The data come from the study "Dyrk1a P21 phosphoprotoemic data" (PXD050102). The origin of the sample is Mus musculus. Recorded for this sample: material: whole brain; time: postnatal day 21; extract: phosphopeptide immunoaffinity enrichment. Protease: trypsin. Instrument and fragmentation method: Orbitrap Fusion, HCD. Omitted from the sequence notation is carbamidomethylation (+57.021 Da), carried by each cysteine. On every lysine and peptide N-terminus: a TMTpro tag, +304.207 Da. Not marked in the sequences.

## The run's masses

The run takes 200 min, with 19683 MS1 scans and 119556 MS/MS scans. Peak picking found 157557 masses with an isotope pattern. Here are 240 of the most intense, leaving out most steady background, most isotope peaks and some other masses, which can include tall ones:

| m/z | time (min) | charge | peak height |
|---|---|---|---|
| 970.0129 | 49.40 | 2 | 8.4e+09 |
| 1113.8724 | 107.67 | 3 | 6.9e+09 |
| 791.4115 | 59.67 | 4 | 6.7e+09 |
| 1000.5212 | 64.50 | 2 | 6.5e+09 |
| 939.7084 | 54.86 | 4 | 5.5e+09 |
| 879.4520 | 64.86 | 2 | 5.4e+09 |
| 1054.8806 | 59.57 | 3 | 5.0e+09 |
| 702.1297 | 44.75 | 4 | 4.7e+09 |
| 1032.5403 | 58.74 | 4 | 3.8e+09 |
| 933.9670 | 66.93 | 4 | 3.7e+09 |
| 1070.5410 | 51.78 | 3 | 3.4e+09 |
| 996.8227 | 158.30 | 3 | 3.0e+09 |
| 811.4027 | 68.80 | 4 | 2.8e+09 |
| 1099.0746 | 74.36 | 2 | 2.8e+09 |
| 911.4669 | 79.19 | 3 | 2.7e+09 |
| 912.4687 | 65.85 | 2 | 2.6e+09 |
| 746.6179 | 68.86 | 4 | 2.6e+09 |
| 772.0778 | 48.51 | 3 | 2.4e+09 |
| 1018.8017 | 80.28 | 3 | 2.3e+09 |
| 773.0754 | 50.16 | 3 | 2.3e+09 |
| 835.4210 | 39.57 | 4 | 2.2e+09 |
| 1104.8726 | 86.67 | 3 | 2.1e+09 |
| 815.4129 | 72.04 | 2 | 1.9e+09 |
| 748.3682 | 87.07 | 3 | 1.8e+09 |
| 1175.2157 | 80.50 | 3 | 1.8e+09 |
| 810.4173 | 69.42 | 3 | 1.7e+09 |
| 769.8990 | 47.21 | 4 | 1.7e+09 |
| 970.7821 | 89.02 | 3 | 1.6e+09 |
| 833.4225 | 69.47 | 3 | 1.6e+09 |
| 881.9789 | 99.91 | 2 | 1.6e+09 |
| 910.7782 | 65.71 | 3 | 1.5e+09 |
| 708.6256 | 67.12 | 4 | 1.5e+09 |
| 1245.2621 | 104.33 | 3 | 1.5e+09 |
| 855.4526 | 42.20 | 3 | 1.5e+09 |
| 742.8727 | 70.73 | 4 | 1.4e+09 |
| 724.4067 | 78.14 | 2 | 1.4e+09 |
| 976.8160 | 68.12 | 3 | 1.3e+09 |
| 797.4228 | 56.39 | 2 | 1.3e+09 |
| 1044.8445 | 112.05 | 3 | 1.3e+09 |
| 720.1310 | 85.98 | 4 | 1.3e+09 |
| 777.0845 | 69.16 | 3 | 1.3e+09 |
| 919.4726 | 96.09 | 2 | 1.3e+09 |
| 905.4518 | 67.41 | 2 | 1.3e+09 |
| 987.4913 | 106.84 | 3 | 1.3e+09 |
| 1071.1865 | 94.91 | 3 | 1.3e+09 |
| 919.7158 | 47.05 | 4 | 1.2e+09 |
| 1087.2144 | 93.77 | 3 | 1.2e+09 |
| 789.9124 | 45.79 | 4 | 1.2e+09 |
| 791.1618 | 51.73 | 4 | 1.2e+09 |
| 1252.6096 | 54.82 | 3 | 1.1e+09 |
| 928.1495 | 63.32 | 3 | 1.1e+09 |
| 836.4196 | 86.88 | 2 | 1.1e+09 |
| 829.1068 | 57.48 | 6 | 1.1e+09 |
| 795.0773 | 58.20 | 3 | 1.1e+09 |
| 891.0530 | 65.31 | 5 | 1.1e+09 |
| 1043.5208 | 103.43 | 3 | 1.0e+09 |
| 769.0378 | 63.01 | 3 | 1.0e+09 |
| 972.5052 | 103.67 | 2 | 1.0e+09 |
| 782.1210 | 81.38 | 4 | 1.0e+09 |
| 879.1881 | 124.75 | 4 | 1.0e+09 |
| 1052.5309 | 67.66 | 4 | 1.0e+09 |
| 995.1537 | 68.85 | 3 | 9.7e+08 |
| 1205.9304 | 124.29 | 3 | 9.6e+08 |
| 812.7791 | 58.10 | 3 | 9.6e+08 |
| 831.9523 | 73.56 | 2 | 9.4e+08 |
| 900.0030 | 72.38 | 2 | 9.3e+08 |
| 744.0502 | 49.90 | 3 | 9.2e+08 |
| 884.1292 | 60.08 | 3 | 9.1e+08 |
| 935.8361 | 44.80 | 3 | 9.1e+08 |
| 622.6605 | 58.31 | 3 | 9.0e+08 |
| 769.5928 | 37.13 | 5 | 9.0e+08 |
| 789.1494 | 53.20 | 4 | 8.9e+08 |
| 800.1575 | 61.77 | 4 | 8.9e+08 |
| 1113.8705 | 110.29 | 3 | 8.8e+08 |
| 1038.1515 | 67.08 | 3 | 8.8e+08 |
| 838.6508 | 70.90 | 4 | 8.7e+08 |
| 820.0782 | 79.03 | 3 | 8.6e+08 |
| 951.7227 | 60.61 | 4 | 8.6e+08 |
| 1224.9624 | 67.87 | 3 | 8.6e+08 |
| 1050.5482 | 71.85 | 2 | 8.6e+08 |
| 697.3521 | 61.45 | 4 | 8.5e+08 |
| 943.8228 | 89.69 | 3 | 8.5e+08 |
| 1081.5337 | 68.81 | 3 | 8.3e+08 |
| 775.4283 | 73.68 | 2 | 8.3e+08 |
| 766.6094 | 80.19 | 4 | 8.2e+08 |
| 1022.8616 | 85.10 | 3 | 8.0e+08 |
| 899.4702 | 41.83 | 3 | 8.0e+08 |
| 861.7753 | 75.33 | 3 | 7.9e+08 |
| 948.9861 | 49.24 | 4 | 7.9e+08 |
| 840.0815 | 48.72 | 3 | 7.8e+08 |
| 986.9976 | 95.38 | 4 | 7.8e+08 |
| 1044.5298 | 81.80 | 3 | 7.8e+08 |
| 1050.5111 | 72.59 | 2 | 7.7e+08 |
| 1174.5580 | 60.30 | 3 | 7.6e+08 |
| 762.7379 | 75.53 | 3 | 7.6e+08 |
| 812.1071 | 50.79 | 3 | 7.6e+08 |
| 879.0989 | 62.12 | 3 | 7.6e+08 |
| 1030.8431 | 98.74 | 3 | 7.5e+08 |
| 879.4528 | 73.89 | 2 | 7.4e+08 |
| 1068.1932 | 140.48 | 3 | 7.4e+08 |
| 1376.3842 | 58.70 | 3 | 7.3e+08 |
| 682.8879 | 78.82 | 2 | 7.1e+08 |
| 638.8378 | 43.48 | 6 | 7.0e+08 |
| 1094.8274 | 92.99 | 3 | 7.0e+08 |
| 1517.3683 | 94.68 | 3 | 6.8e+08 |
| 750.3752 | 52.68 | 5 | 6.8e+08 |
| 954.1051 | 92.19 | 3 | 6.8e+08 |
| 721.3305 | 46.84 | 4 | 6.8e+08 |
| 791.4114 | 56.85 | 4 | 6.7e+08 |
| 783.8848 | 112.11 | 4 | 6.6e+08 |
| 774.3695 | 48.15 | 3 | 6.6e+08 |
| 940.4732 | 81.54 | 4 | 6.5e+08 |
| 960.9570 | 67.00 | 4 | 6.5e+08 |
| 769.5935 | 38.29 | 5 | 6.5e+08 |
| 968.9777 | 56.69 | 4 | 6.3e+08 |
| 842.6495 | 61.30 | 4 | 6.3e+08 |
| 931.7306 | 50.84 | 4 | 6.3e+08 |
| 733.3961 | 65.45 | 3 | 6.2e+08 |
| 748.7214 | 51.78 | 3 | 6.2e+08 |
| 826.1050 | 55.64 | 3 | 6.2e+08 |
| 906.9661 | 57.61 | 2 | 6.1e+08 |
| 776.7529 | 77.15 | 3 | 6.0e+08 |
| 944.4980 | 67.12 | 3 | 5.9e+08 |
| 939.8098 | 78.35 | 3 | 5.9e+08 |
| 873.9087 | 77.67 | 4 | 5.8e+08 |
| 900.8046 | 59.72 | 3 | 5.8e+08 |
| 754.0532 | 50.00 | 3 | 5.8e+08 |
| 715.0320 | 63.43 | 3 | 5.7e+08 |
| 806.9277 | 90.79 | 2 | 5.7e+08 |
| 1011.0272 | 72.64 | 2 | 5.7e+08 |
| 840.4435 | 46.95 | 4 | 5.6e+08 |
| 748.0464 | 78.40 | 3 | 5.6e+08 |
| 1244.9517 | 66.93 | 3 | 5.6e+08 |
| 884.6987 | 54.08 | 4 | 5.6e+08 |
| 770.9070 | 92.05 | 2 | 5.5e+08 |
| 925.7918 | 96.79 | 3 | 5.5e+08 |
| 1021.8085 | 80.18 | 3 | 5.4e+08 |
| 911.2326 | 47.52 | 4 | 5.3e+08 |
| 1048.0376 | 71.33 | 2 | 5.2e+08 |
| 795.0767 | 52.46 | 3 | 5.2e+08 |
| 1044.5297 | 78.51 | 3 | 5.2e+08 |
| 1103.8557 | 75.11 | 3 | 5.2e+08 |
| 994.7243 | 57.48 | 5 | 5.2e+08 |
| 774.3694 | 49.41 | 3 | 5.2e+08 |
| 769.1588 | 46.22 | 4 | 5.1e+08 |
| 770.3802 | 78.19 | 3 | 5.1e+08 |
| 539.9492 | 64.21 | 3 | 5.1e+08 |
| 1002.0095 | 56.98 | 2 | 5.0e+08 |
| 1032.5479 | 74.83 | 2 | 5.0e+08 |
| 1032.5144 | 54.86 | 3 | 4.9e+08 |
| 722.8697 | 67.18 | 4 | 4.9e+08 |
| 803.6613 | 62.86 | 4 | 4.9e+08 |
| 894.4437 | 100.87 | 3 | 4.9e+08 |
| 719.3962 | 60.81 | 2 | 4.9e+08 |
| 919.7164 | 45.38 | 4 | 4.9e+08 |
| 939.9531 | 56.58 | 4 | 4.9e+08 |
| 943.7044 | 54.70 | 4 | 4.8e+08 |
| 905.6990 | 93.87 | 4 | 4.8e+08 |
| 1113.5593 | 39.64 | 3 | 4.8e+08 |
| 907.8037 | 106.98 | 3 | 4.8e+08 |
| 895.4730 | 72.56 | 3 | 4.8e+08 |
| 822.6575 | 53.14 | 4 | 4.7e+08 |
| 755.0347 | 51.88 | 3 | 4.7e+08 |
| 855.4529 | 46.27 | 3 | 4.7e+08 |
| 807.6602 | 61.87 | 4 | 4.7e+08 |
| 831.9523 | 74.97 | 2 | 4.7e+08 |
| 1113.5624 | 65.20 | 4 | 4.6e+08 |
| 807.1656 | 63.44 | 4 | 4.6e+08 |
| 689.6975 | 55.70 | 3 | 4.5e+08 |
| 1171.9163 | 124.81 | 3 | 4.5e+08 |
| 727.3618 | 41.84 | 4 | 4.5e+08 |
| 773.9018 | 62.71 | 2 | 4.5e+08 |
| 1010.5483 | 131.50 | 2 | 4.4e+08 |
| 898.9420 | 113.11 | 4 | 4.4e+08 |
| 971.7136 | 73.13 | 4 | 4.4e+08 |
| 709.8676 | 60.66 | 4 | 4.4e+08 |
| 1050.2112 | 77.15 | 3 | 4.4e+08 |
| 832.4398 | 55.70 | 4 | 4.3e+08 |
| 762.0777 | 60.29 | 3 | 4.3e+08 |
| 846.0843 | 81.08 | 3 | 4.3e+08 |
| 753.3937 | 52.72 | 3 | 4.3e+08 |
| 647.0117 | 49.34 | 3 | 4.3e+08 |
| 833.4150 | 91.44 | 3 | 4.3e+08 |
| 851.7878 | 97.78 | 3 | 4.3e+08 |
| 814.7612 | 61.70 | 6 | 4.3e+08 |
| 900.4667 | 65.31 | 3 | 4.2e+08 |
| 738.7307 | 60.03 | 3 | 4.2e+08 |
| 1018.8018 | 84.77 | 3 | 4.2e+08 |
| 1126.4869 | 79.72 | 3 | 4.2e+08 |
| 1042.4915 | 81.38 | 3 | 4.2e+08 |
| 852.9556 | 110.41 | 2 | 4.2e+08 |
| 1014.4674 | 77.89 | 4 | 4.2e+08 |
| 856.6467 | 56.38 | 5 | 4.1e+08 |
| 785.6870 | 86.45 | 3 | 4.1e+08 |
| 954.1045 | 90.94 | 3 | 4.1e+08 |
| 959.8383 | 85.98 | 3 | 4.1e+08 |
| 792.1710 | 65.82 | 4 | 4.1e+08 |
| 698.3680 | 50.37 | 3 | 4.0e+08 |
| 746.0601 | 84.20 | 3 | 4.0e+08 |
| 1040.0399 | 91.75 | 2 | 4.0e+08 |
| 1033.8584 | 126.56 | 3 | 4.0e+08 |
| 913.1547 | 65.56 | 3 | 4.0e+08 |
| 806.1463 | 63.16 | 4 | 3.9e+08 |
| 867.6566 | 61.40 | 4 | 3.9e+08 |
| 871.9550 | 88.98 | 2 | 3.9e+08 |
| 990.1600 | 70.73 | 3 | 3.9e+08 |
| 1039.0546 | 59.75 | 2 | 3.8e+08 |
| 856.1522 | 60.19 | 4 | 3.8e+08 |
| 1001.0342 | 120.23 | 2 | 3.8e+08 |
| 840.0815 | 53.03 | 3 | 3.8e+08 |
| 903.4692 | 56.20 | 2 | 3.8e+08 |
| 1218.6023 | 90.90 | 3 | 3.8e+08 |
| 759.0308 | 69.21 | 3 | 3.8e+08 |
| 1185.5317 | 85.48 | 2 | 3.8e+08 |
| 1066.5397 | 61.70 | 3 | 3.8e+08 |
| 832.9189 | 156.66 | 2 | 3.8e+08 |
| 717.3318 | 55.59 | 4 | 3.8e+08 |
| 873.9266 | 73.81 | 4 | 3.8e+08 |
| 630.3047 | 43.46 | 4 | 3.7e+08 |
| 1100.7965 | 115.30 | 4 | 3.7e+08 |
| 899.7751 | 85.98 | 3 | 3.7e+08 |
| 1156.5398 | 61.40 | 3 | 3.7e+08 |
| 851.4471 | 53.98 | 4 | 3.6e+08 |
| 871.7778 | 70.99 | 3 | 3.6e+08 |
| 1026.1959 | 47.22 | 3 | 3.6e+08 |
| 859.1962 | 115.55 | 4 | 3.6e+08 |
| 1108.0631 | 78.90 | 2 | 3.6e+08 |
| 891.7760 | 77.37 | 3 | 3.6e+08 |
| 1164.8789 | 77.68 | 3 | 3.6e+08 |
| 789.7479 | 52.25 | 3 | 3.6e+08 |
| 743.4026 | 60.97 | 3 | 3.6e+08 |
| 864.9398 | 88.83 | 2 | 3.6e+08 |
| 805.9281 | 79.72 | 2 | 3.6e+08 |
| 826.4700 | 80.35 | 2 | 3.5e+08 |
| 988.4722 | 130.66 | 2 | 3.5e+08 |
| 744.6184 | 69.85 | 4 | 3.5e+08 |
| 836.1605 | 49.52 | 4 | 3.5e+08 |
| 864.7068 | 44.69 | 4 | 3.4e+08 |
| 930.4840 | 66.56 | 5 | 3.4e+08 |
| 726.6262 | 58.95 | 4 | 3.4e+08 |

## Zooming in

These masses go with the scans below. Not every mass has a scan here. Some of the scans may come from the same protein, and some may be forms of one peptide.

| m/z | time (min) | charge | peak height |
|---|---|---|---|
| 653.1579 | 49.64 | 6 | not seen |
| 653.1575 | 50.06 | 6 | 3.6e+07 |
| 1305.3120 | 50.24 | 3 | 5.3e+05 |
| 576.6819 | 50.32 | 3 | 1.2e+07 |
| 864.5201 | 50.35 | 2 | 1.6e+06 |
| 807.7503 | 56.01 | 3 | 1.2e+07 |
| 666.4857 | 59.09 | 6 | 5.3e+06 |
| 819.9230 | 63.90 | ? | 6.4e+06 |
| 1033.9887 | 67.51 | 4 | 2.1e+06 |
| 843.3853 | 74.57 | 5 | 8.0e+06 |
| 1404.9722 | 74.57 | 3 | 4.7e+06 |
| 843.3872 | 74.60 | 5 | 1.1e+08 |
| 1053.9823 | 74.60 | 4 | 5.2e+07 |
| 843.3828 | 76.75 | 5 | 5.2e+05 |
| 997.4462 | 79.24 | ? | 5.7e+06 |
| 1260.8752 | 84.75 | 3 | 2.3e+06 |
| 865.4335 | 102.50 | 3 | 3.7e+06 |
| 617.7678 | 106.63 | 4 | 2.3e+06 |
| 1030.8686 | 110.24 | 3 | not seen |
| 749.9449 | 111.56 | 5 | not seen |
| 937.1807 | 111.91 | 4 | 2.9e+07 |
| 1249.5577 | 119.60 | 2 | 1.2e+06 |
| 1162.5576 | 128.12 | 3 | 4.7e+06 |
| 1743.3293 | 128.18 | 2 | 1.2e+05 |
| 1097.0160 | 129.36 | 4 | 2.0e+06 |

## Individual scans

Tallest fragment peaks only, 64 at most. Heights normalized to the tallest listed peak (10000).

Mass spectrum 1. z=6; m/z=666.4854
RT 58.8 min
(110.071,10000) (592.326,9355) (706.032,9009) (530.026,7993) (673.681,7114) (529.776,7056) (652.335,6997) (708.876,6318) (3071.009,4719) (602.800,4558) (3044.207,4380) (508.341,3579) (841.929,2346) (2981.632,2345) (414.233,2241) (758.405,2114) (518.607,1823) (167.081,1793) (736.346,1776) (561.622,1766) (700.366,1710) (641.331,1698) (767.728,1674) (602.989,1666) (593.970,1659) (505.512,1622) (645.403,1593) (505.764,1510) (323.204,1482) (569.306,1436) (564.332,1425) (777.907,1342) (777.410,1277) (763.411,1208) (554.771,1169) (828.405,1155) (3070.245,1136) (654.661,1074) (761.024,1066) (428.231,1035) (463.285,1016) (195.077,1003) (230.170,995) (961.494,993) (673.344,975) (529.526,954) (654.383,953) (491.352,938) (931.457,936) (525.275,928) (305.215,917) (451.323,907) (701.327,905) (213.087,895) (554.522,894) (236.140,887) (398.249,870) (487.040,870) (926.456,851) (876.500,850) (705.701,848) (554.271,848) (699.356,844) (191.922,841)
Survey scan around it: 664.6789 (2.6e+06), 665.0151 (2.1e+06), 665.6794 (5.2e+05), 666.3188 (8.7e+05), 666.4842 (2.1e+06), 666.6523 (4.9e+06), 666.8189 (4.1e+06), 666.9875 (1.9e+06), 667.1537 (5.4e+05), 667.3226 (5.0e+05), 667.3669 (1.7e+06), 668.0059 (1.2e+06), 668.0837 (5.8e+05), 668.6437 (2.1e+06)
Top hit: TGEPS(+79.97)PPHDVLHEPPDTVS(+79.97)DDDKDHGK
Reliability: tentative
Alternatives: TGEPS(+79.97)PPHDVLHEPPDT(+79.97)VSDDDKDHGK, tentative
Localization is not certain.
What each peak is (top candidate): 110.071 is H immonium; 592.326 is b3; 652.335 is b10-H3PO4^2; 708.876 is b11-H3PO4^2; 602.800 is b9-H3PO4^2; 508.341 is y2; 841.929 is b13-H3PO4^2; 758.405 is b5-H3PO4; 645.403 is y3; 323.204 is y3^2; 564.332 is a3; 777.907 is b12-H3PO4^2 M+1; 777.410 is b12-H3PO4^2; 463.285 is b2; 961.494 is y12-H3PO4^2; 654.383 is y6^2; 305.215 is whole tag; 451.323 is y1; 701.327 is b10^2; 398.249 is y5^3; 699.356 is int PHDVLH

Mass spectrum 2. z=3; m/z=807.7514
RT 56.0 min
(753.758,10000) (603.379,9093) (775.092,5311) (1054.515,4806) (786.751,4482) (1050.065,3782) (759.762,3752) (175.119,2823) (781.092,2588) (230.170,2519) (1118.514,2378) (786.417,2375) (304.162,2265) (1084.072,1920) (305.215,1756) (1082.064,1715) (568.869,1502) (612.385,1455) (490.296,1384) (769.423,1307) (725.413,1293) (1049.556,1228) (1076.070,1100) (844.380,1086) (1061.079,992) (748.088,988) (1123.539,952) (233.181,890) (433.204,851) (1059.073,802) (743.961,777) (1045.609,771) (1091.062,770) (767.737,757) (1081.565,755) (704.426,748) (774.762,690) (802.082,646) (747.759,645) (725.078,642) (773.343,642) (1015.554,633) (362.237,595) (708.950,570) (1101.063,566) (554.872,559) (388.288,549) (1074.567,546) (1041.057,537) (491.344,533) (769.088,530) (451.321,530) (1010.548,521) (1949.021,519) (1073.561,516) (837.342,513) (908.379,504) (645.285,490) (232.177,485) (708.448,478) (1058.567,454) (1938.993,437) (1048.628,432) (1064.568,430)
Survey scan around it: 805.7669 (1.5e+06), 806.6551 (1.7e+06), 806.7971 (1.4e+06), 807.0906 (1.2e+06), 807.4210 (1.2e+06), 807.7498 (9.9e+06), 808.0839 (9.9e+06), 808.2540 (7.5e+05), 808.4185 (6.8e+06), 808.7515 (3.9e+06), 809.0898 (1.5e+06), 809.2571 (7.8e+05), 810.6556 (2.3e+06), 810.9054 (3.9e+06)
Top hit: GQLTKS(+79.97)PLAQM(+15.99)EEER
Reliability: firm
What each peak is: 603.379 is b3; 775.092 is p-H3PO4^3; 1054.515 is y9-CH4SO; 786.751 is p-CH4SO^3 M+1; 175.119 is y1; 1118.514 is y9; 786.417 is p-CH4SO^3; 304.162 is y2; 305.215 is whole tag; 568.869 is b5^2; 490.296 is b2; 844.380 is y7-CH4SO; 433.204 is y3; 743.961 is b9-H3PO4^2; 704.426 is b4; 802.082 is p-NH3^3; 773.343 is y6-CH4SO; 362.237 is b1; 708.950 is b8-H3PO4^2 M+1; 1010.548 is b13-H3PO4^2; 837.342 is y6; 908.379 is y7; 645.285 is y5-CH4SO; 708.448 is b8-H3PO4^2

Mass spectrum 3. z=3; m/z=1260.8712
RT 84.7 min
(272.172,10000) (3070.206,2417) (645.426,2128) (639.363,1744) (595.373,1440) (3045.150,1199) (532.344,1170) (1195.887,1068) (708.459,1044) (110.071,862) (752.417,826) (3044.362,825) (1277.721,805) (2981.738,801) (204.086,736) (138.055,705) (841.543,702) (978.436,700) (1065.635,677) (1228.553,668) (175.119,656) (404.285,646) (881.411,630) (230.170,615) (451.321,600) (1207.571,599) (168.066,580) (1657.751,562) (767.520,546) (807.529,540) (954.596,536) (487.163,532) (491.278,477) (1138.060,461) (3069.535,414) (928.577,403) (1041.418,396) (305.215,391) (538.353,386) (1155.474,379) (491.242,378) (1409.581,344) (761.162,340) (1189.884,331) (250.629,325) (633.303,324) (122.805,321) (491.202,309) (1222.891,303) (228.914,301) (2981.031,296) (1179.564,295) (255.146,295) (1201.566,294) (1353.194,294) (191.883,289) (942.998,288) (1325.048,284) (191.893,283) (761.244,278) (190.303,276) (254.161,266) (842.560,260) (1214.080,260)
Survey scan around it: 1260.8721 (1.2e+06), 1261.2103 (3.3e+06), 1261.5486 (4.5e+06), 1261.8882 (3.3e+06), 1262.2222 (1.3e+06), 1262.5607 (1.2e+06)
Top hit: VQIPVSHPDPEPVSDNEDDS(+79.97)Y(+79.97)DEEVHDPR
Reliability: tentative
Alternatives: VQIPVSHPDPEPVS(+79.97)DNEDDS(+79.97)YDEEVHDPR, speculative; VQIPVSHPDPEPVS(+79.97)DNEDDSY(+79.97)DEEVHDPR, speculative
Localization is not certain.
What each peak is (top candidate): 272.172 is y2; 645.426 is b3; 639.363 is b9^2; 532.344 is b2; 110.071 is H immonium; 752.417 is b11^2; 1277.721 is b9; 841.543 is b5; 978.436 is y8-H2O; 1065.635 is b7; 175.119 is y1; 404.285 is b1; 881.411 is y7; 928.577 is b6; 305.215 is whole tag; 633.303 is int PVSHPD; 1179.564 is b19-NH3^2; 255.146 is y2-NH3; 942.998 is b15-NH3^2; 761.244 is y11^2; 254.161 is y2-H2O

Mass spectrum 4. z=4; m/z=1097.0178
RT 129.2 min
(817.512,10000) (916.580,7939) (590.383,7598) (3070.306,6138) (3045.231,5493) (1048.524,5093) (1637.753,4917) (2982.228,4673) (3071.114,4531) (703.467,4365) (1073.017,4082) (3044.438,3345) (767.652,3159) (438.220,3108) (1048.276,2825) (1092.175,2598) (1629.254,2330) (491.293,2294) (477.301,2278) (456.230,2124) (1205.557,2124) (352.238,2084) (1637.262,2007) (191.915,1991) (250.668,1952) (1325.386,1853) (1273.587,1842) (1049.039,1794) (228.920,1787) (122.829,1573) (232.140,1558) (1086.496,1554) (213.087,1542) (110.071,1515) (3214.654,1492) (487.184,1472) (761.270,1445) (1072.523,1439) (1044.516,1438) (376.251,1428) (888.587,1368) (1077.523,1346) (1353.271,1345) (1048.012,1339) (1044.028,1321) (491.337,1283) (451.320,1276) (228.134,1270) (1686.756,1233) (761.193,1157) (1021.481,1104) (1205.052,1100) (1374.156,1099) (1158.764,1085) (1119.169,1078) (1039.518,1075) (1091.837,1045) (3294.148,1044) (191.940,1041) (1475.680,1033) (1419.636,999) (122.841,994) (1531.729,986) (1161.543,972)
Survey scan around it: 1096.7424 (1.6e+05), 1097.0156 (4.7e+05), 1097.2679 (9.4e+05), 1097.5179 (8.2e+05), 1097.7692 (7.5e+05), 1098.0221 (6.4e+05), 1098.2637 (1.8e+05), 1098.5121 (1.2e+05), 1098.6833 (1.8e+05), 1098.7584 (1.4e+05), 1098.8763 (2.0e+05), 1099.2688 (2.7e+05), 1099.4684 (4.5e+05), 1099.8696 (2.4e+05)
Top hit: unknown

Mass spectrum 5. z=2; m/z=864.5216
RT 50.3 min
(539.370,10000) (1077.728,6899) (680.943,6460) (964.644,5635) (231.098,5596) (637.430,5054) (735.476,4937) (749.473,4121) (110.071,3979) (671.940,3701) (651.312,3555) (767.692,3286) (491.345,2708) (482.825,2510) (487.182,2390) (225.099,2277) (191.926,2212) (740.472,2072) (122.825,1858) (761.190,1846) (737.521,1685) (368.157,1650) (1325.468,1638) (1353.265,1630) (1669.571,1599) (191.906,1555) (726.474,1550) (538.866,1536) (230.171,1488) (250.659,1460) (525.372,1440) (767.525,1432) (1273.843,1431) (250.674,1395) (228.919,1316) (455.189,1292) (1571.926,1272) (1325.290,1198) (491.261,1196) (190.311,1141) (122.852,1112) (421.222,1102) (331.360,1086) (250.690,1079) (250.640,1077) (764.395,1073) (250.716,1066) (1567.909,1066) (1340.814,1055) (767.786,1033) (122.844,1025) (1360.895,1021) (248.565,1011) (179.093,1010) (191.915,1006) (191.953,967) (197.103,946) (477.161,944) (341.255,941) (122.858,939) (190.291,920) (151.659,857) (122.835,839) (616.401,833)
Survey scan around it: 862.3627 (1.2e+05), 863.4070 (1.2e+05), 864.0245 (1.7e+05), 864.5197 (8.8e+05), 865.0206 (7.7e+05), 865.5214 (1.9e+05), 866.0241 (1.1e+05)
Top hit: KVQIPVSHPD
Reliability: firm
What each peak is: 1077.728 is b4; 680.943 is b7^2; 964.644 is b3; 231.098 is y2; 637.430 is b6^2; 749.473 is b8^2; 110.071 is H immonium; 671.940 is b7-H2O^2; 651.312 is y6; 225.099 is int SH; 740.472 is b8-H2O^2; 737.521 is b1; 368.157 is y3; 1273.843 is b6; 455.189 is y4; 421.222 is int PVSH; 764.395 is y7; 1360.895 is b7; 197.103 is int SH-CO

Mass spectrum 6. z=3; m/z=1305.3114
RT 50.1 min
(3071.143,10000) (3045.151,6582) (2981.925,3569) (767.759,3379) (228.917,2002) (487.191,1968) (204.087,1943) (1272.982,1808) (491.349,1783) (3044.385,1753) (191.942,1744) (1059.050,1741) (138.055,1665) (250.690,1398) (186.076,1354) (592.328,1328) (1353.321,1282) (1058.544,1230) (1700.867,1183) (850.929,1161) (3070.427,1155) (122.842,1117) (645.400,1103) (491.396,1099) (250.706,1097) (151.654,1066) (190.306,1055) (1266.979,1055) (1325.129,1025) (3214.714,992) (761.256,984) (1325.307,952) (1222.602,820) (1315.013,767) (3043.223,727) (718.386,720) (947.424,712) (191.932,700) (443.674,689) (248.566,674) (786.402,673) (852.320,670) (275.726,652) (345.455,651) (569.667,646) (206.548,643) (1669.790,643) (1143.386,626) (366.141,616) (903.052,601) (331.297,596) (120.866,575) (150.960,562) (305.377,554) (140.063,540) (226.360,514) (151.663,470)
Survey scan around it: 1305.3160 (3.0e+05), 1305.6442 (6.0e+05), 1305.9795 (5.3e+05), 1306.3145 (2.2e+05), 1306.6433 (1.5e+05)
Top hit: TGEPSPPHDVLHEPPDTVS(+79.97)DDDKDHGK
Reliability: speculative
Alternatives: TGEPSPPHDVLHEPPDT(+79.97)VSDDDKDHGK, speculative
Localization is not certain.
What each peak is (top candidate): 1059.050 is y14-H3PO4^2 M+1; 592.328 is b3; 1058.544 is y14-H3PO4^2; 1700.867 is b13; 850.929 is b13^2; 645.400 is y3; 1222.602 is b9; 786.402 is b12^2

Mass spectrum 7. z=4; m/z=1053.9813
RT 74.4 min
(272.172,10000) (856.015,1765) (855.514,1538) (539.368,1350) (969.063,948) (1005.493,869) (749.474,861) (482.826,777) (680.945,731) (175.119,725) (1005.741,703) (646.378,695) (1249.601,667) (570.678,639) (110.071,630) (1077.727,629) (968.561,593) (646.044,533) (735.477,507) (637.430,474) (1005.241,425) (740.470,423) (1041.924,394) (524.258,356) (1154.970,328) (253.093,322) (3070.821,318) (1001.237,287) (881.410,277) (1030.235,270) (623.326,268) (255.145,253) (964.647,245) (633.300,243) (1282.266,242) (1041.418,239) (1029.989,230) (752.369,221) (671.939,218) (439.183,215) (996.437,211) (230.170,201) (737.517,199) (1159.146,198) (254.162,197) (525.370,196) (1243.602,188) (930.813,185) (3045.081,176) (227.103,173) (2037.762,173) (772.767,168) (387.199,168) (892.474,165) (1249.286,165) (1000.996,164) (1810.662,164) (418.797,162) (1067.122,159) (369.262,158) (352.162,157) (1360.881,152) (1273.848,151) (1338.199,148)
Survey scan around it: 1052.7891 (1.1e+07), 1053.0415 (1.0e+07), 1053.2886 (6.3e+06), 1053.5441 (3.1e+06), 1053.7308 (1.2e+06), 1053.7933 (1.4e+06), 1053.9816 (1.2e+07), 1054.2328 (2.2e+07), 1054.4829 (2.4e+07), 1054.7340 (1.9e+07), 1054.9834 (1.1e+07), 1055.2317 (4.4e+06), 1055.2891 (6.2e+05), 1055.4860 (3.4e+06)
Compared with scan 5, this peptide measures about 2484.87 Da heavier. The peaks in common include that scan's b1, b3, b4, b6, b6^2, b7, b7^2 and b8^2.
Top hit: KVQIPVSHPDPEPVS(+79.97)DNEDDS(+79.97)YDEEVHDPR
Reliability: tentative
Alternatives: KVQIPVSHPDPEPVS(+79.97)DNEDDSY(+79.97)DEEVHDPR, speculative; KVQIPVSHPDPEPVSDNEDDS(+79.97)Y(+79.97)DEEVHDPR, speculative
Localization is not certain.
What each peak is (top candidate): 272.172 is y2; 856.015 is b10^2 M+1; 855.514 is b10^2; 539.368 is b4^2; 969.063 is b12^2 M+1; 749.474 is b8^2; 482.826 is b3^2; 680.945 is b7^2; 175.119 is y1; 646.378 is b12^3 M+1; 570.678 is b10^3; 110.071 is H immonium; 1077.727 is b4; 968.561 is b12^2; 646.044 is b12^3; 637.430 is b6^2; 740.470 is b8-H2O^2; 524.258 is y4; 253.093 is int HD; 881.410 is y7; 623.326 is y5; 255.145 is y2-NH3; 964.647 is b3; 633.300 is int PVSHPD; 752.369 is y6; 671.939 is b7-H2O^2; 439.183 is int PDPE; 996.437 is y8; 737.517 is b1; 254.162 is y2-H2O; 227.103 is int PE; 387.199 is y3; 418.797 is b2^2; 369.262 is b1^2; 352.162 is int VHD; 1360.881 is b7; 1273.848 is b6

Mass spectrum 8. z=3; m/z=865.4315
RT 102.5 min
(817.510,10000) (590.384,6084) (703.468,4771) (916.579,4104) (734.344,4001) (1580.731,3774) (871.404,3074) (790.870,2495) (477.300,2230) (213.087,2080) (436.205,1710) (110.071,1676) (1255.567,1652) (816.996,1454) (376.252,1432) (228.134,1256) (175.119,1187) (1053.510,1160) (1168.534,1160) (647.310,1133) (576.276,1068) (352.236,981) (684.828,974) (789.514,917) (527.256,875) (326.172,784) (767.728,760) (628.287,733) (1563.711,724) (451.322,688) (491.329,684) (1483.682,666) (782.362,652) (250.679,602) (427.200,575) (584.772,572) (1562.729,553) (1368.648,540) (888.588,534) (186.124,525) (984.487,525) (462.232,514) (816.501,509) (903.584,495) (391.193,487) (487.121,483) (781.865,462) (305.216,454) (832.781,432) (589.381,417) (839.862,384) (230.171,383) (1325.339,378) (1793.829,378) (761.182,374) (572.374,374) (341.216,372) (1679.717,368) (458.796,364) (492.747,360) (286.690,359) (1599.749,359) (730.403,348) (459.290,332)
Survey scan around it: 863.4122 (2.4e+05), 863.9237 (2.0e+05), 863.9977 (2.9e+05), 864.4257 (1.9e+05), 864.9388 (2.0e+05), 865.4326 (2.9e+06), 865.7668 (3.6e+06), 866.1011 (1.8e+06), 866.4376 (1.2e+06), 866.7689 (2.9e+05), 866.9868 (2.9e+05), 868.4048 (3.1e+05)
Top hit: ATLLNVPDLSDS(+79.97)IHSANASER
Reliability: firm
What each peak is: 817.510 is b5; 590.384 is b3; 703.468 is b4; 916.579 is b6; 734.344 is y7; 1580.731 is y15-H3PO4; 871.404 is y8; 790.870 is y15-H3PO4^2; 477.300 is b2; 213.087 is int PD; 436.205 is y8^2; 110.071 is H immonium; 1255.567 is y12-H3PO4; 376.252 is b1; 228.134 is int LN; 175.119 is y1; 1053.510 is y10-H3PO4; 1168.534 is y11-H3PO4; 647.310 is y6; 576.276 is y5; 684.828 is y13-H3PO4^2; 789.514 is a5; 527.256 is y10-H3PO4^2; 326.172 is int PDL; 628.287 is y12-H3PO4^2; 1483.682 is y14-H3PO4; 427.200 is y8-H2O^2; 584.772 is y11-H3PO4^2; 1368.648 is y13-H3PO4; 888.588 is a6; 984.487 is y9; 462.232 is y4; 391.193 is y3; 305.216 is whole tag; 832.781 is p-H3PO4^3; 839.862 is y15^2; 1793.829 is y17-H3PO4; 572.374 is b3-H2O; 341.216 is int LLN; 492.747 is y9^2; 459.290 is b2-H2O

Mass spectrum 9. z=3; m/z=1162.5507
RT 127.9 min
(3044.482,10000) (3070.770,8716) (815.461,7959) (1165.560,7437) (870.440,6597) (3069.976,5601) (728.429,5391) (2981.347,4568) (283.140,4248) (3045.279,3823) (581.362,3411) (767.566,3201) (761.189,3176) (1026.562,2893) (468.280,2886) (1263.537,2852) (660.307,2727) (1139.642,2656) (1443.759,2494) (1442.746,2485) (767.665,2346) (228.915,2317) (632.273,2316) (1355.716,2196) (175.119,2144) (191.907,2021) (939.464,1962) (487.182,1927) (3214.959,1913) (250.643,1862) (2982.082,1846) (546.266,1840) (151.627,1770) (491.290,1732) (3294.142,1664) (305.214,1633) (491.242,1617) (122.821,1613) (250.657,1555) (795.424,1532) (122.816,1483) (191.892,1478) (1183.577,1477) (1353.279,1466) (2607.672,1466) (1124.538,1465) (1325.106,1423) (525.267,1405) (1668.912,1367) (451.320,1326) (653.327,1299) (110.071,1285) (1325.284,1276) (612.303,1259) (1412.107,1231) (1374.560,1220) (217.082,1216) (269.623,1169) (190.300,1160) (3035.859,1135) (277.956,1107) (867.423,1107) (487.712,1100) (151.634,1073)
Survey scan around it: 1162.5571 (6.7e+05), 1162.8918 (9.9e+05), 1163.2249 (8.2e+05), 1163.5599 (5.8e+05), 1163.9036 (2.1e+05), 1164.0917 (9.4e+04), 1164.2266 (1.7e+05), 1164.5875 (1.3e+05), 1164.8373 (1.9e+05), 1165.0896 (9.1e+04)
Top hit: YIFSPGGLSESPGQLEQQPES(+79.97)PLNENQR
Reliability: firm
What each peak is: 815.461 is b4; 1165.560 is y10-H3PO4; 870.440 is y7; 728.429 is b3; 283.140 is int PGQ; 581.362 is b2; 1026.562 is b7; 468.280 is b1; 1263.537 is y10; 660.307 is y5; 1139.642 is b8; 1443.759 is b11 M+1; 1442.746 is b11; 632.273 is y10^2; 1355.716 is b10; 175.119 is y1; 939.464 is y8-H3PO4; 546.266 is y4; 305.214 is whole tag; 525.267 is int PGQLE; 653.327 is int PGQLEQ; 1374.560 is y11-NH3

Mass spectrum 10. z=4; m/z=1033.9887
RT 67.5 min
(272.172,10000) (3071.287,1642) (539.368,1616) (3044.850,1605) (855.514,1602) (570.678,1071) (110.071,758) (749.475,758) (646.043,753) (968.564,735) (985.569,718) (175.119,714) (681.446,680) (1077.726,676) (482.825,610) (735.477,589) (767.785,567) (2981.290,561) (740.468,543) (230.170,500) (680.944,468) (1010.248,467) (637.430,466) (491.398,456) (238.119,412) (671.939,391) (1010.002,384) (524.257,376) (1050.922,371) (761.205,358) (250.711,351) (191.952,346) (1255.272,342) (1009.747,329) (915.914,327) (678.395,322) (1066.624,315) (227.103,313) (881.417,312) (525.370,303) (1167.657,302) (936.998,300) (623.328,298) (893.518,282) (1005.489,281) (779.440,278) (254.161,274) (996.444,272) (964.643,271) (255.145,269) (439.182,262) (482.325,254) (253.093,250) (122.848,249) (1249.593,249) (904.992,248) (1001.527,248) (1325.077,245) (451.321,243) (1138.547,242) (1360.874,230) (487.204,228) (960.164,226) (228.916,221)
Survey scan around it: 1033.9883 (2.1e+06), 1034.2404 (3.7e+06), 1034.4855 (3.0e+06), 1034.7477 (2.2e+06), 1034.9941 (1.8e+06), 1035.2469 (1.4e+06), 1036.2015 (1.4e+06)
Compared with scan 5, the neutral mass is about 2404.90 Da heavier. Shared peaks include that scan's b3, b4, b6^2, b7, b7^2 and b8^2.
Top hit: KVQIPVSHPDPEPVSDNEDDSY(+79.97)DEEVHDPR
Reliability: fair
Alternatives: KVQIPVSHPDPEPVSDNEDDS(+79.97)YDEEVHDPR, speculative
Localization is not certain.
What each peak is (top candidate): 272.172 is y2; 539.368 is b4^2; 855.514 is b10^2; 570.678 is b10^3; 110.071 is H immonium; 749.475 is b8^2; 646.043 is b12^3; 968.564 is b12^2; 175.119 is y1; 681.446 is b7^2 M+1; 1077.726 is b4; 482.825 is b3^2; 740.468 is b8-H2O^2; 680.944 is b7^2; 637.430 is b6^2; 671.939 is b7-H2O^2; 524.257 is y4; 678.395 is b13^3; 1066.624 is b14^2; 227.103 is int PE; 881.417 is y7; 1167.657 is b16^2; 623.328 is y5; 254.161 is y2-H2O; 996.444 is y8; 964.643 is b3; 255.145 is y2-NH3; 439.182 is int PDPE; 253.093 is int HD; 1249.593 is b27^3; 1360.874 is b7

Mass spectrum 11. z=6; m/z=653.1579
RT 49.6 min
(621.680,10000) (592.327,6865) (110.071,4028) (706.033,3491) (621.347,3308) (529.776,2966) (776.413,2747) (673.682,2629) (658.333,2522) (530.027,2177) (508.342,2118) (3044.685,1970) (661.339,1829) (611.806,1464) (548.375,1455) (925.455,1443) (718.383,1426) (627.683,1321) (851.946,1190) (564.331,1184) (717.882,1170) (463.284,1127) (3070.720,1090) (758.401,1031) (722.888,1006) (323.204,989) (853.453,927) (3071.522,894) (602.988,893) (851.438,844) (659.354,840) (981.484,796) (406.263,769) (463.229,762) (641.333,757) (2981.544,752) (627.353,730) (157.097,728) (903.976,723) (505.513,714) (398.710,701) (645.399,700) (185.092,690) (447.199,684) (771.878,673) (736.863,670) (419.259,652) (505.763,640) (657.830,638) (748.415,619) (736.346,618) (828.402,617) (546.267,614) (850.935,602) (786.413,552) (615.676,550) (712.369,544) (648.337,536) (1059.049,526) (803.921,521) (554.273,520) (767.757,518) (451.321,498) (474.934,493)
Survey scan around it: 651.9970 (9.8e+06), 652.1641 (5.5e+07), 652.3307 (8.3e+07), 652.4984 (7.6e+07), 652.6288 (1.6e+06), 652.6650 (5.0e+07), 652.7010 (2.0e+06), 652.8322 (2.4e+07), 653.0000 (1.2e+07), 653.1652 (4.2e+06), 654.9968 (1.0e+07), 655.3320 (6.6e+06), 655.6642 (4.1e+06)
Top hit: TGEPSPPHDVLHEPPDTVS(+79.97)DDDKDHGK
Reliability: firm
What each peak is: 592.327 is b3; 110.071 is H immonium; 776.413 is b5; 508.342 is y2; 661.339 is b10^2; 611.806 is b9^2; 718.383 is b11^2 M+1; 851.946 is b13^2 M+2; 564.331 is a3; 717.882 is b11^2; 463.284 is b2; 758.401 is b5-H2O; 323.204 is y3^2; 853.453 is y10-H3PO4^2; 851.438 is b13^2 M+1; 659.354 is int PPHDVL; 406.263 is b1; 903.976 is y11-H3PO4^2; 645.399 is y3; 447.199 is int PPHD; 748.415 is a5; 546.267 is int PPHDV; 850.935 is b13^2; 786.413 is b12^2; 803.921 is y9-H3PO4^2; 451.321 is y1; 474.934 is y7^3

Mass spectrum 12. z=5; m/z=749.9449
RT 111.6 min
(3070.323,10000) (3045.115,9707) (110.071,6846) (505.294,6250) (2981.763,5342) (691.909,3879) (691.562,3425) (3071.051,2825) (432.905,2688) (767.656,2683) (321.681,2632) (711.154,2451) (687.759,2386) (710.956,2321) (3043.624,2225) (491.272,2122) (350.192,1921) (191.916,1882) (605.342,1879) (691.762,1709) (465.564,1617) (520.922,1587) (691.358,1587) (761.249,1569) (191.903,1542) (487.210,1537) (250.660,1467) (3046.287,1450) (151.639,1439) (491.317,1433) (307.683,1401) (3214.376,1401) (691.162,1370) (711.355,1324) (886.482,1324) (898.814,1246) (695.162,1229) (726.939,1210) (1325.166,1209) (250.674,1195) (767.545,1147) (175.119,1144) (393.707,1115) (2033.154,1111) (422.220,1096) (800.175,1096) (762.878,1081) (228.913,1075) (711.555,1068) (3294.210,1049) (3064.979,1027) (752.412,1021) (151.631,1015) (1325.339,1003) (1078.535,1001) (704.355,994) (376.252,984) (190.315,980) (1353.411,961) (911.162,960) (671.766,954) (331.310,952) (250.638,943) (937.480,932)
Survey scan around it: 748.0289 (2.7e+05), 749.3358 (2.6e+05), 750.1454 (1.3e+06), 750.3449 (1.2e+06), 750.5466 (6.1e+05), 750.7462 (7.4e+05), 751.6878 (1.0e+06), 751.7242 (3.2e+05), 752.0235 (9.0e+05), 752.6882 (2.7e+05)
Top hit: AEHGSGLTRT(+79.97)PS(+79.97)S(+79.97)EEIS(+79.97)PTKFPGLYR
Reliability: speculative
Alternatives: AEHGSGLT(+79.97)RT(+79.97)PSS(+79.97)EEIS(+79.97)PTKFPGLYR, speculative; AEHGSGLT(+79.97)RT(+79.97)PS(+79.97)SEEIS(+79.97)PTKFPGLYR, speculative; AEHGSGLT(+79.97)RTPS(+79.97)S(+79.97)EEIS(+79.97)PTKFPGLYR, speculative
Localization is not certain.
What each peak is (top candidate): 110.071 is H immonium; 505.294 is b2; 691.909 is y9^2; 321.681 is b3^2; 350.192 is b4^2; 605.342 is y5; 465.564 is b10^3; 175.119 is y1; 393.707 is b5^2; 422.220 is b6^2; 752.412 is y6; 376.252 is b1

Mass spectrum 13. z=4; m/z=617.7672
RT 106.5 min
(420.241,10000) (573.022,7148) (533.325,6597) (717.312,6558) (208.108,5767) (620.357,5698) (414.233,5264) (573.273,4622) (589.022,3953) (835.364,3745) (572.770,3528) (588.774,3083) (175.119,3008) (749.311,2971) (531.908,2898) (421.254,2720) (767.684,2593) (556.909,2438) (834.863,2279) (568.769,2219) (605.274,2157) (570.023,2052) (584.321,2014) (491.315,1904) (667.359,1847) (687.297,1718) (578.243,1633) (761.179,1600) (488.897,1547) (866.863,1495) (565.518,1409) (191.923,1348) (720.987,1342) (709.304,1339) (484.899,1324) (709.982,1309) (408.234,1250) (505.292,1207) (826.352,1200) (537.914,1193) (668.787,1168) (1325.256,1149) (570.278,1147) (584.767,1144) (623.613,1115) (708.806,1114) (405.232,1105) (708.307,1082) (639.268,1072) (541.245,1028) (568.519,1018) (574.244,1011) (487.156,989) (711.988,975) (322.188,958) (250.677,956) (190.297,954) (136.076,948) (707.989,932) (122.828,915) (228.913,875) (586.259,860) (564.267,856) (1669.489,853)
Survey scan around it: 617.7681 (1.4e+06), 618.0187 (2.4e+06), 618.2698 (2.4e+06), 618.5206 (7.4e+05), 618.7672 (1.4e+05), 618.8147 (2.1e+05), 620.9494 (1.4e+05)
Top hit: no peptide assigned

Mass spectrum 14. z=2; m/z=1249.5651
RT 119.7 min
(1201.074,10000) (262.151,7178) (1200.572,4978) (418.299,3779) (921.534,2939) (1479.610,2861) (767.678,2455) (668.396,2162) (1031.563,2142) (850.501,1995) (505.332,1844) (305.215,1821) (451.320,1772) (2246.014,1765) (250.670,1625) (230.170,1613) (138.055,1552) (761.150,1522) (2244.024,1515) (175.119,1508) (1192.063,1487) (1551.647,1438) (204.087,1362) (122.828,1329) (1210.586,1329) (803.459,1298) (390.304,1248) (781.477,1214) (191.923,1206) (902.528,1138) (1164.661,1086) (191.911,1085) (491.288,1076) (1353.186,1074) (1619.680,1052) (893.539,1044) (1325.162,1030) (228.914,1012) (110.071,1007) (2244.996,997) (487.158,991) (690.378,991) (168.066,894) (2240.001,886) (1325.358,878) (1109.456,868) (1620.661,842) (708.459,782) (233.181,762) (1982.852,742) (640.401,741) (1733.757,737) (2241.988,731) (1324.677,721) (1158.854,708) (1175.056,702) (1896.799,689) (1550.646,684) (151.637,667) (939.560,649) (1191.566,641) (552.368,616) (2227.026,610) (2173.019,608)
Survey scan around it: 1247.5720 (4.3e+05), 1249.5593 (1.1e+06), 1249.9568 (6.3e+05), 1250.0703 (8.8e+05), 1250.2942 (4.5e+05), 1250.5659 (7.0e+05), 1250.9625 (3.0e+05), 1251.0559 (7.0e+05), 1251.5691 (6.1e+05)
Top hit: LSYLS(+79.97)APGSEYSMYSTDSR
Reliability: firm
What each peak is: 1201.074 is p-H3PO4^2 M+1; 262.151 is y2; 1200.572 is p-H3PO4^2; 418.299 is b1; 921.534 is b6-H3PO4; 1479.610 is y13; 668.396 is b3; 850.501 is b5-H3PO4; 505.332 is b2; 305.215 is whole tag; 175.119 is y1; 390.304 is a1; 781.477 is b4; 1619.680 is y15-H3PO4; 1109.456 is y9; 1982.852 is y18-H3PO4; 640.401 is a3; 1550.646 is y14

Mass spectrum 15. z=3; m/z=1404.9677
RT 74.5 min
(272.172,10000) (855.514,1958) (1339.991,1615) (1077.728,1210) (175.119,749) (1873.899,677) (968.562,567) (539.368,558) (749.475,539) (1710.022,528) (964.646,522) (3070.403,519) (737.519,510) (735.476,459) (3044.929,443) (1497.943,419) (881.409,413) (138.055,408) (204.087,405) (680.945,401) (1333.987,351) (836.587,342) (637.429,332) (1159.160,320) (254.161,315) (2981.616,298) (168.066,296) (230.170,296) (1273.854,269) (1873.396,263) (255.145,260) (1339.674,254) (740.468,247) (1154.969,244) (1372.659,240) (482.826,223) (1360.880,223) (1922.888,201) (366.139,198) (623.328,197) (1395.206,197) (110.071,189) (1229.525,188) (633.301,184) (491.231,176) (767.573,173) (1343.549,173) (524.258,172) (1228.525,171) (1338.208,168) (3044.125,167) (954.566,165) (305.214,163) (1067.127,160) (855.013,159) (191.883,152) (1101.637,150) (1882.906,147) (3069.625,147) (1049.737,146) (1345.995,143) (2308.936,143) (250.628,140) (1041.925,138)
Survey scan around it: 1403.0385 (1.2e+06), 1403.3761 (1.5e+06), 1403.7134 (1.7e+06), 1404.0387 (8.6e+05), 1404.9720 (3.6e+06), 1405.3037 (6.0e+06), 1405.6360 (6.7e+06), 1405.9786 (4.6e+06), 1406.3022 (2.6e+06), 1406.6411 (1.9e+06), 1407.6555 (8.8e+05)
Against scan 5, the neutral mass is about 2484.85 Da heavier. Recurring here: scan 5's b1, b3, b4, b6, b6^2, b7, b7^2 and b8^2.
Top hit: KVQIPVSHPDPEPVS(+79.97)DNEDDS(+79.97)YDEEVHDPR
Reliability: firm
What each peak is: 272.172 is y2; 855.514 is b10^2; 1077.728 is b4; 175.119 is y1; 968.562 is b12^2; 539.368 is b4^2; 749.475 is b8^2; 1710.022 is b10; 964.646 is b3; 737.519 is b1; 1497.943 is b8; 881.409 is y7; 680.945 is b7^2; 836.587 is b2; 637.429 is b6^2; 254.161 is y2-H2O; 1273.854 is b6; 255.145 is y2-NH3; 740.468 is b8-H2O^2; 482.826 is b3^2; 1360.880 is b7; 623.328 is y5; 1395.206 is b20-H3PO4^2; 110.071 is H immonium; 1229.525 is y10-H3PO4 M+1; 633.301 is int PVSHPD; 1343.549 is y11-H3PO4; 524.258 is y4; 1228.525 is y10-H3PO4; 305.214 is whole tag; 1049.737 is a4

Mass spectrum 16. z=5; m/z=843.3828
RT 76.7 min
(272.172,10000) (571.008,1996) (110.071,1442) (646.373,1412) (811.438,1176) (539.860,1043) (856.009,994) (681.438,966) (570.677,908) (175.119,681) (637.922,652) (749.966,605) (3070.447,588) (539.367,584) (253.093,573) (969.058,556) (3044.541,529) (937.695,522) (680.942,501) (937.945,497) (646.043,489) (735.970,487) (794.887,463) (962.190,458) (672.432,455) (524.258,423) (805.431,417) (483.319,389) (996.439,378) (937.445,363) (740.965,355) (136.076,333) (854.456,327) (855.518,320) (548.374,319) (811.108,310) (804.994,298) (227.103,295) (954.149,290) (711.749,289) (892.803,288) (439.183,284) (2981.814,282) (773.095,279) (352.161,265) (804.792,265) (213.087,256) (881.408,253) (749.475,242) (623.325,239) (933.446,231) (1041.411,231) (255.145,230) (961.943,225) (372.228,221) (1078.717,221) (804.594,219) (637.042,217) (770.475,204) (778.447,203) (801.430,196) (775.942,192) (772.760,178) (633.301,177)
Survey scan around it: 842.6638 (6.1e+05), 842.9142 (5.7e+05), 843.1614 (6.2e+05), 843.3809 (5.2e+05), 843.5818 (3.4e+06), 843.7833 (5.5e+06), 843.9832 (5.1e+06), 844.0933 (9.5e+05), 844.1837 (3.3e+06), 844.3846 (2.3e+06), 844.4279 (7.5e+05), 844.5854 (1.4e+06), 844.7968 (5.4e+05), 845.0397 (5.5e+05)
Top hit: KVQIPVSHPDPEPVS(+79.97)DNEDDS(+79.97)YDEEVHDPR
Reliability: tentative
Alternatives: KVQIPVSHPDPEPVS(+79.97)DNEDDSY(+79.97)DEEVHDPR, speculative; KVQIPVSHPDPEPVSDNEDDS(+79.97)Y(+79.97)DEEVHDPR, speculative
Localization is not certain.
What each peak is (top candidate): 272.172 is y2; 110.071 is H immonium; 570.677 is b10^3; 175.119 is y1; 539.367 is b4^2; 253.093 is int HD; 680.942 is b7^2; 646.043 is b12^3; 672.432 is b7-NH3^2; 524.258 is y4; 805.431 is b16^3; 996.439 is y8; 740.965 is b8-NH3^2; 136.076 is Y immonium; 855.518 is b10^2; 227.103 is int PE; 439.183 is int PDPE; 352.161 is int VHD; 213.087 is int PD; 881.408 is y7; 749.475 is b8^2; 623.325 is y5; 255.145 is y2-NH3; 633.301 is int PVSHPD

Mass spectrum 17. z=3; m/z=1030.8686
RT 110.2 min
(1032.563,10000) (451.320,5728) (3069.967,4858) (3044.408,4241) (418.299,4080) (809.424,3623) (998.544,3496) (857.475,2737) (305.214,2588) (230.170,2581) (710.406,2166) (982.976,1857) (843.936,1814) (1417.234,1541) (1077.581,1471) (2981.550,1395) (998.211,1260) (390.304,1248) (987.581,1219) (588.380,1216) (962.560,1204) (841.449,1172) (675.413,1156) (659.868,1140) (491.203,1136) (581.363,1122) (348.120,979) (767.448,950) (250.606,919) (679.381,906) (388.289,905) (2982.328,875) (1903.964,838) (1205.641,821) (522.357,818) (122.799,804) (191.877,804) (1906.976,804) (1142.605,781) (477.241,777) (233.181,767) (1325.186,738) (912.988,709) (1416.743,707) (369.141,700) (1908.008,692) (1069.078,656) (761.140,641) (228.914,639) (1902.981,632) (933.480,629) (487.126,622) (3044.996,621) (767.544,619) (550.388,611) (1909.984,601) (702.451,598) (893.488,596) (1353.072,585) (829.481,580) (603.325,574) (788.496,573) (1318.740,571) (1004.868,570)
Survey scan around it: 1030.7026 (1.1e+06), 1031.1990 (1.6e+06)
Top hit: IYEFPET(+79.97)DDEEENKLVK
Reliability: fair
What each peak is: 451.320 is y1; 418.299 is b1; 998.544 is p-H3PO4^3 M+1; 857.475 is b4; 305.214 is whole tag; 710.406 is b3; 998.211 is p-H3PO4^3; 390.304 is a1; 581.363 is b2; 550.388 is y2; 829.481 is a4

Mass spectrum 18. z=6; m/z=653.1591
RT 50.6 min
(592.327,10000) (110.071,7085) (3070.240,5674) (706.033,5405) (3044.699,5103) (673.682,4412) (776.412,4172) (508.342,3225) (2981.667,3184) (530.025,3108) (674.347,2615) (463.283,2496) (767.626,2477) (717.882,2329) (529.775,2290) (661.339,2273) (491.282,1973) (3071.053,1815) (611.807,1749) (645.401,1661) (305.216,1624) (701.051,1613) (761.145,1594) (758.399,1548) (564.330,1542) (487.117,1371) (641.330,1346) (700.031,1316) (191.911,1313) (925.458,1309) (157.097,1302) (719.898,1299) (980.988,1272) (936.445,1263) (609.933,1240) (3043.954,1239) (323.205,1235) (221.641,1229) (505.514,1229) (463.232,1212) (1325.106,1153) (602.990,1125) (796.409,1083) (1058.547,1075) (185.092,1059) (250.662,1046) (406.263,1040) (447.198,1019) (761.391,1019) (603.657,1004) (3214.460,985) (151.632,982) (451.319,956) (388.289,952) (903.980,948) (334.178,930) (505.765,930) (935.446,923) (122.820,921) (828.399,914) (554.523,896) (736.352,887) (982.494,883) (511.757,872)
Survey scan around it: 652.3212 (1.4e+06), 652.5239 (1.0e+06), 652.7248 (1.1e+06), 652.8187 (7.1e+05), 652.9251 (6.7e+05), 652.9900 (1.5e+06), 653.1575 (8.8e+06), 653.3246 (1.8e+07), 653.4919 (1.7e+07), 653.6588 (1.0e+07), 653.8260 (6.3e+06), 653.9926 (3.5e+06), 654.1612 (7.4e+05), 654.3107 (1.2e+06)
The same precursor as scan 11. Recurring here: that scan's b5, b9^2, b10^2, b11^2, y1, y2, y3 and y3^2.
Top hit: TGEPSPPHDVLHEPPDTVS(+79.97)DDDKDHGK
Reliability: fair
Alternatives: TGEPSPPHDVLHEPPDT(+79.97)VSDDDKDHGK, speculative
Localization is not certain.
What each peak is (top candidate): 592.327 is b3; 110.071 is H immonium; 776.412 is b5; 508.342 is y2; 463.283 is b2; 717.882 is b11^2; 661.339 is b10^2; 611.807 is b9^2; 645.401 is y3; 305.216 is whole tag; 758.399 is b5-H2O; 564.330 is a3; 936.445 is y19^3; 323.205 is y3^2; 1058.547 is y14-H3PO4^2; 406.263 is b1; 447.198 is int PPHD; 451.319 is y1; 903.980 is y11-H3PO4^2

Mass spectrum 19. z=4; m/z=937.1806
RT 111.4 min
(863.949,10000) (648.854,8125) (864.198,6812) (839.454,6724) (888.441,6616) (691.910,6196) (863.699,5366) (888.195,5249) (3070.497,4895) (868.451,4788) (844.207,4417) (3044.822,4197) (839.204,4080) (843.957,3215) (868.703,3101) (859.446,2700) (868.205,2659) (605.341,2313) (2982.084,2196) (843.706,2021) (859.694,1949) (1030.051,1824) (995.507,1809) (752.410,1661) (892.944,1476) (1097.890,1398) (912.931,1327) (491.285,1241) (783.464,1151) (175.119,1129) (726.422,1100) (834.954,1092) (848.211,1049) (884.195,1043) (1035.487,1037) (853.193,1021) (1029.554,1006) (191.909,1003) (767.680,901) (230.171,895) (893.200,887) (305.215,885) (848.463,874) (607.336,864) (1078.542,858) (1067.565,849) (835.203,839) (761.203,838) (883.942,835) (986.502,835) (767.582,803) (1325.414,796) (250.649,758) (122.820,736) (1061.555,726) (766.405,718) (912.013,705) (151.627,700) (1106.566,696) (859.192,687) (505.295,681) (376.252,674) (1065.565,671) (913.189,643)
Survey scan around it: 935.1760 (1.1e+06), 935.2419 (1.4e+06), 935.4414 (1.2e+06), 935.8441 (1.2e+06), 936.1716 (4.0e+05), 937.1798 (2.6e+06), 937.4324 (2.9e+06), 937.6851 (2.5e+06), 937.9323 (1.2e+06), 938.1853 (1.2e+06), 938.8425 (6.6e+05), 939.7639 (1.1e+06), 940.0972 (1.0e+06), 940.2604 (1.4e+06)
Top hit: AEHGSGLTRT(+79.97)PS(+79.97)S(+79.97)EEIS(+79.97)PTKFPGLYR
Reliability: fair
What each peak is: 648.854 is b10-H3PO4^2; 691.910 is y9^2; 605.341 is y5; 995.507 is y14-H3PO4^2; 752.410 is y6; 175.119 is y1; 726.422 is y10-H3PO4^2; 1035.487 is y14-H2O^2; 305.215 is whole tag; 607.336 is b9^2; 766.405 is y10-H2O^2; 912.013 is y13-H3PO4^2; 505.295 is b2; 376.252 is b1

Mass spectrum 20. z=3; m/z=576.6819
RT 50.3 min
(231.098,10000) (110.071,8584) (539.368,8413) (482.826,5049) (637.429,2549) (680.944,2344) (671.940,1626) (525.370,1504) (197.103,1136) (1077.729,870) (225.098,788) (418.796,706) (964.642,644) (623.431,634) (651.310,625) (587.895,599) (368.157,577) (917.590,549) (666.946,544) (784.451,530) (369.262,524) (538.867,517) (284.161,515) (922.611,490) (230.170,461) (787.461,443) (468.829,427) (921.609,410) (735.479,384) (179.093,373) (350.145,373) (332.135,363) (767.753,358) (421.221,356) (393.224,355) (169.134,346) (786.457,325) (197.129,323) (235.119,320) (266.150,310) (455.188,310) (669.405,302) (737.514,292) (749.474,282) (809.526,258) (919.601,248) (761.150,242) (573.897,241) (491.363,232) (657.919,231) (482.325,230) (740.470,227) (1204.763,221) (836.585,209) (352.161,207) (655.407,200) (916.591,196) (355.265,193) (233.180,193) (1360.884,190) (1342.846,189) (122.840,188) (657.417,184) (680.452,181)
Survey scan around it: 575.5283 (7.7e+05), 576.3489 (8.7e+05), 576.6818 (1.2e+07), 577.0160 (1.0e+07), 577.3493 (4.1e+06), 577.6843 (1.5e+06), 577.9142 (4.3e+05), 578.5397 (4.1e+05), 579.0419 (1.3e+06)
Same neutral mass as scan 5, at another charge and at about the same time. Shared peaks include scan 5's b6^2, b7, b7^2, b8^2, y2, y3, y4 and y6.
Top hit: KVQIPVSHPD
Reliability: firm
What each peak is: 231.098 is y2; 110.071 is H immonium; 539.368 is b4^2; 482.826 is b3^2; 637.429 is b6^2; 680.944 is b7^2; 671.940 is b7-H2O^2; 197.103 is int SH-CO; 1077.729 is b4; 225.098 is int SH; 418.796 is b2^2; 964.642 is b3; 651.310 is y6; 587.895 is b5^2; 368.157 is y3; 369.262 is b1^2; 284.161 is int PVS; 350.145 is y3-H2O; 421.221 is int PVSH; 169.134 is int PV-CO; 197.129 is int PV; 235.119 is int HP; 266.150 is int PVS-H2O; 455.188 is y4; 737.514 is b1; 749.474 is b8^2; 740.470 is b8-H2O^2; 836.585 is b2; 1360.884 is b7

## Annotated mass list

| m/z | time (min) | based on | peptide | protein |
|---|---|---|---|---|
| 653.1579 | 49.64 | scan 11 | TGEPSPPHDVLHEPPDTVS(+79.97)DDDKDHGK | Ralbp1 |
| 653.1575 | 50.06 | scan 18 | TGEPSPPHDVLHEPPDTVS(+79.97)DDDKDHGK (site uncertain) | Ralbp1 |
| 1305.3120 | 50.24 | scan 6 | TGEPSPPHDVLHEPPDTVS(+79.97)DDDKDHGK (only a guess) | Ralbp1, if the peptide is right |
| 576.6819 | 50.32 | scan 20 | KVQIPVSHPD | Tjp1 |
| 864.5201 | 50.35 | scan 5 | KVQIPVSHPD | Tjp1 |
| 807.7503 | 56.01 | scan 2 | GQLTKS(+79.97)PLAQM(+15.99)EEER | Septin7 |
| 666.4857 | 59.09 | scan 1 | TGEPS(+79.97)PPHDVLHEPPDTVS(+79.97)DDDKDHGK (site uncertain) | Ralbp1 |
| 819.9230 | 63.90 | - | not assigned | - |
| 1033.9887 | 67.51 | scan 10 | KVQIPVSHPDPEPVSDNEDDSY(+79.97)DEEVHDPR (site uncertain) | Tjp1 |
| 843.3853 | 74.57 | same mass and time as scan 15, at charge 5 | KVQIPVSHPDPEPVS(+79.97)DNEDDS(+79.97)YDEEVHDPR | Tjp1 |
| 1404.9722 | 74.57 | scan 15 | KVQIPVSHPDPEPVS(+79.97)DNEDDS(+79.97)YDEEVHDPR | Tjp1 |
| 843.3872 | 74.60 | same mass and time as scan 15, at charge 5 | KVQIPVSHPDPEPVS(+79.97)DNEDDS(+79.97)YDEEVHDPR | Tjp1 |
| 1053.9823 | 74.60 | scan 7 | KVQIPVSHPDPEPVS(+79.97)DNEDDS(+79.97)YDEEVHDPR (site uncertain) | Tjp1 |
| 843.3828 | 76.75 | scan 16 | KVQIPVSHPDPEPVS(+79.97)DNEDDS(+79.97)YDEEVHDPR (site uncertain) | Tjp1 |
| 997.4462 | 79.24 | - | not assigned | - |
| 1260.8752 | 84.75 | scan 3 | VQIPVSHPDPEPVSDNEDDS(+79.97)Y(+79.97)DEEVHDPR (site uncertain) | Tjp1 |
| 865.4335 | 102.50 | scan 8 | ATLLNVPDLSDS(+79.97)IHSANASER | Tjp1 |
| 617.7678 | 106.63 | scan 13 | not assigned | - |
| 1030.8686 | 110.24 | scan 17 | IYEFPET(+79.97)DDEEENKLVK (uncertain) | Septin7, if the peptide is right |
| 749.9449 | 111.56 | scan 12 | AEHGSGLTRT(+79.97)PS(+79.97)S(+79.97)EEIS(+79.97)PTKFPGLYR (only a guess) | Ralbp1, if the peptide is right |
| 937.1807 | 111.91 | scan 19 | AEHGSGLTRT(+79.97)PS(+79.97)S(+79.97)EEIS(+79.97)PTKFPGLYR (uncertain) | Ralbp1, if the peptide is right |
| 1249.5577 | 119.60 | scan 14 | LSYLS(+79.97)APGSEYSMYSTDSR | Tjp1 |
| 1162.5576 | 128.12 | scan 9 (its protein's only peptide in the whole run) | YIFSPGGLSESPGQLEQQPES(+79.97)PLNENQR | Tyro3 (rests on one peptide) |
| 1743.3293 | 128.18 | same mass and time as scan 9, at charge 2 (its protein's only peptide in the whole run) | YIFSPGGLSESPGQLEQQPES(+79.97)PLNENQR | Tyro3 (rests on one peptide) |
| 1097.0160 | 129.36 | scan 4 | not assigned | - |

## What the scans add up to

- Scans 3, 5, 7, 8, 10, 14, 15, 16 and 20: 5 peptides of Tight junction protein 1 (Tjp1, P39447). These scans cover residues 111-140, 266-286 and 820-838 of its 1745 residues.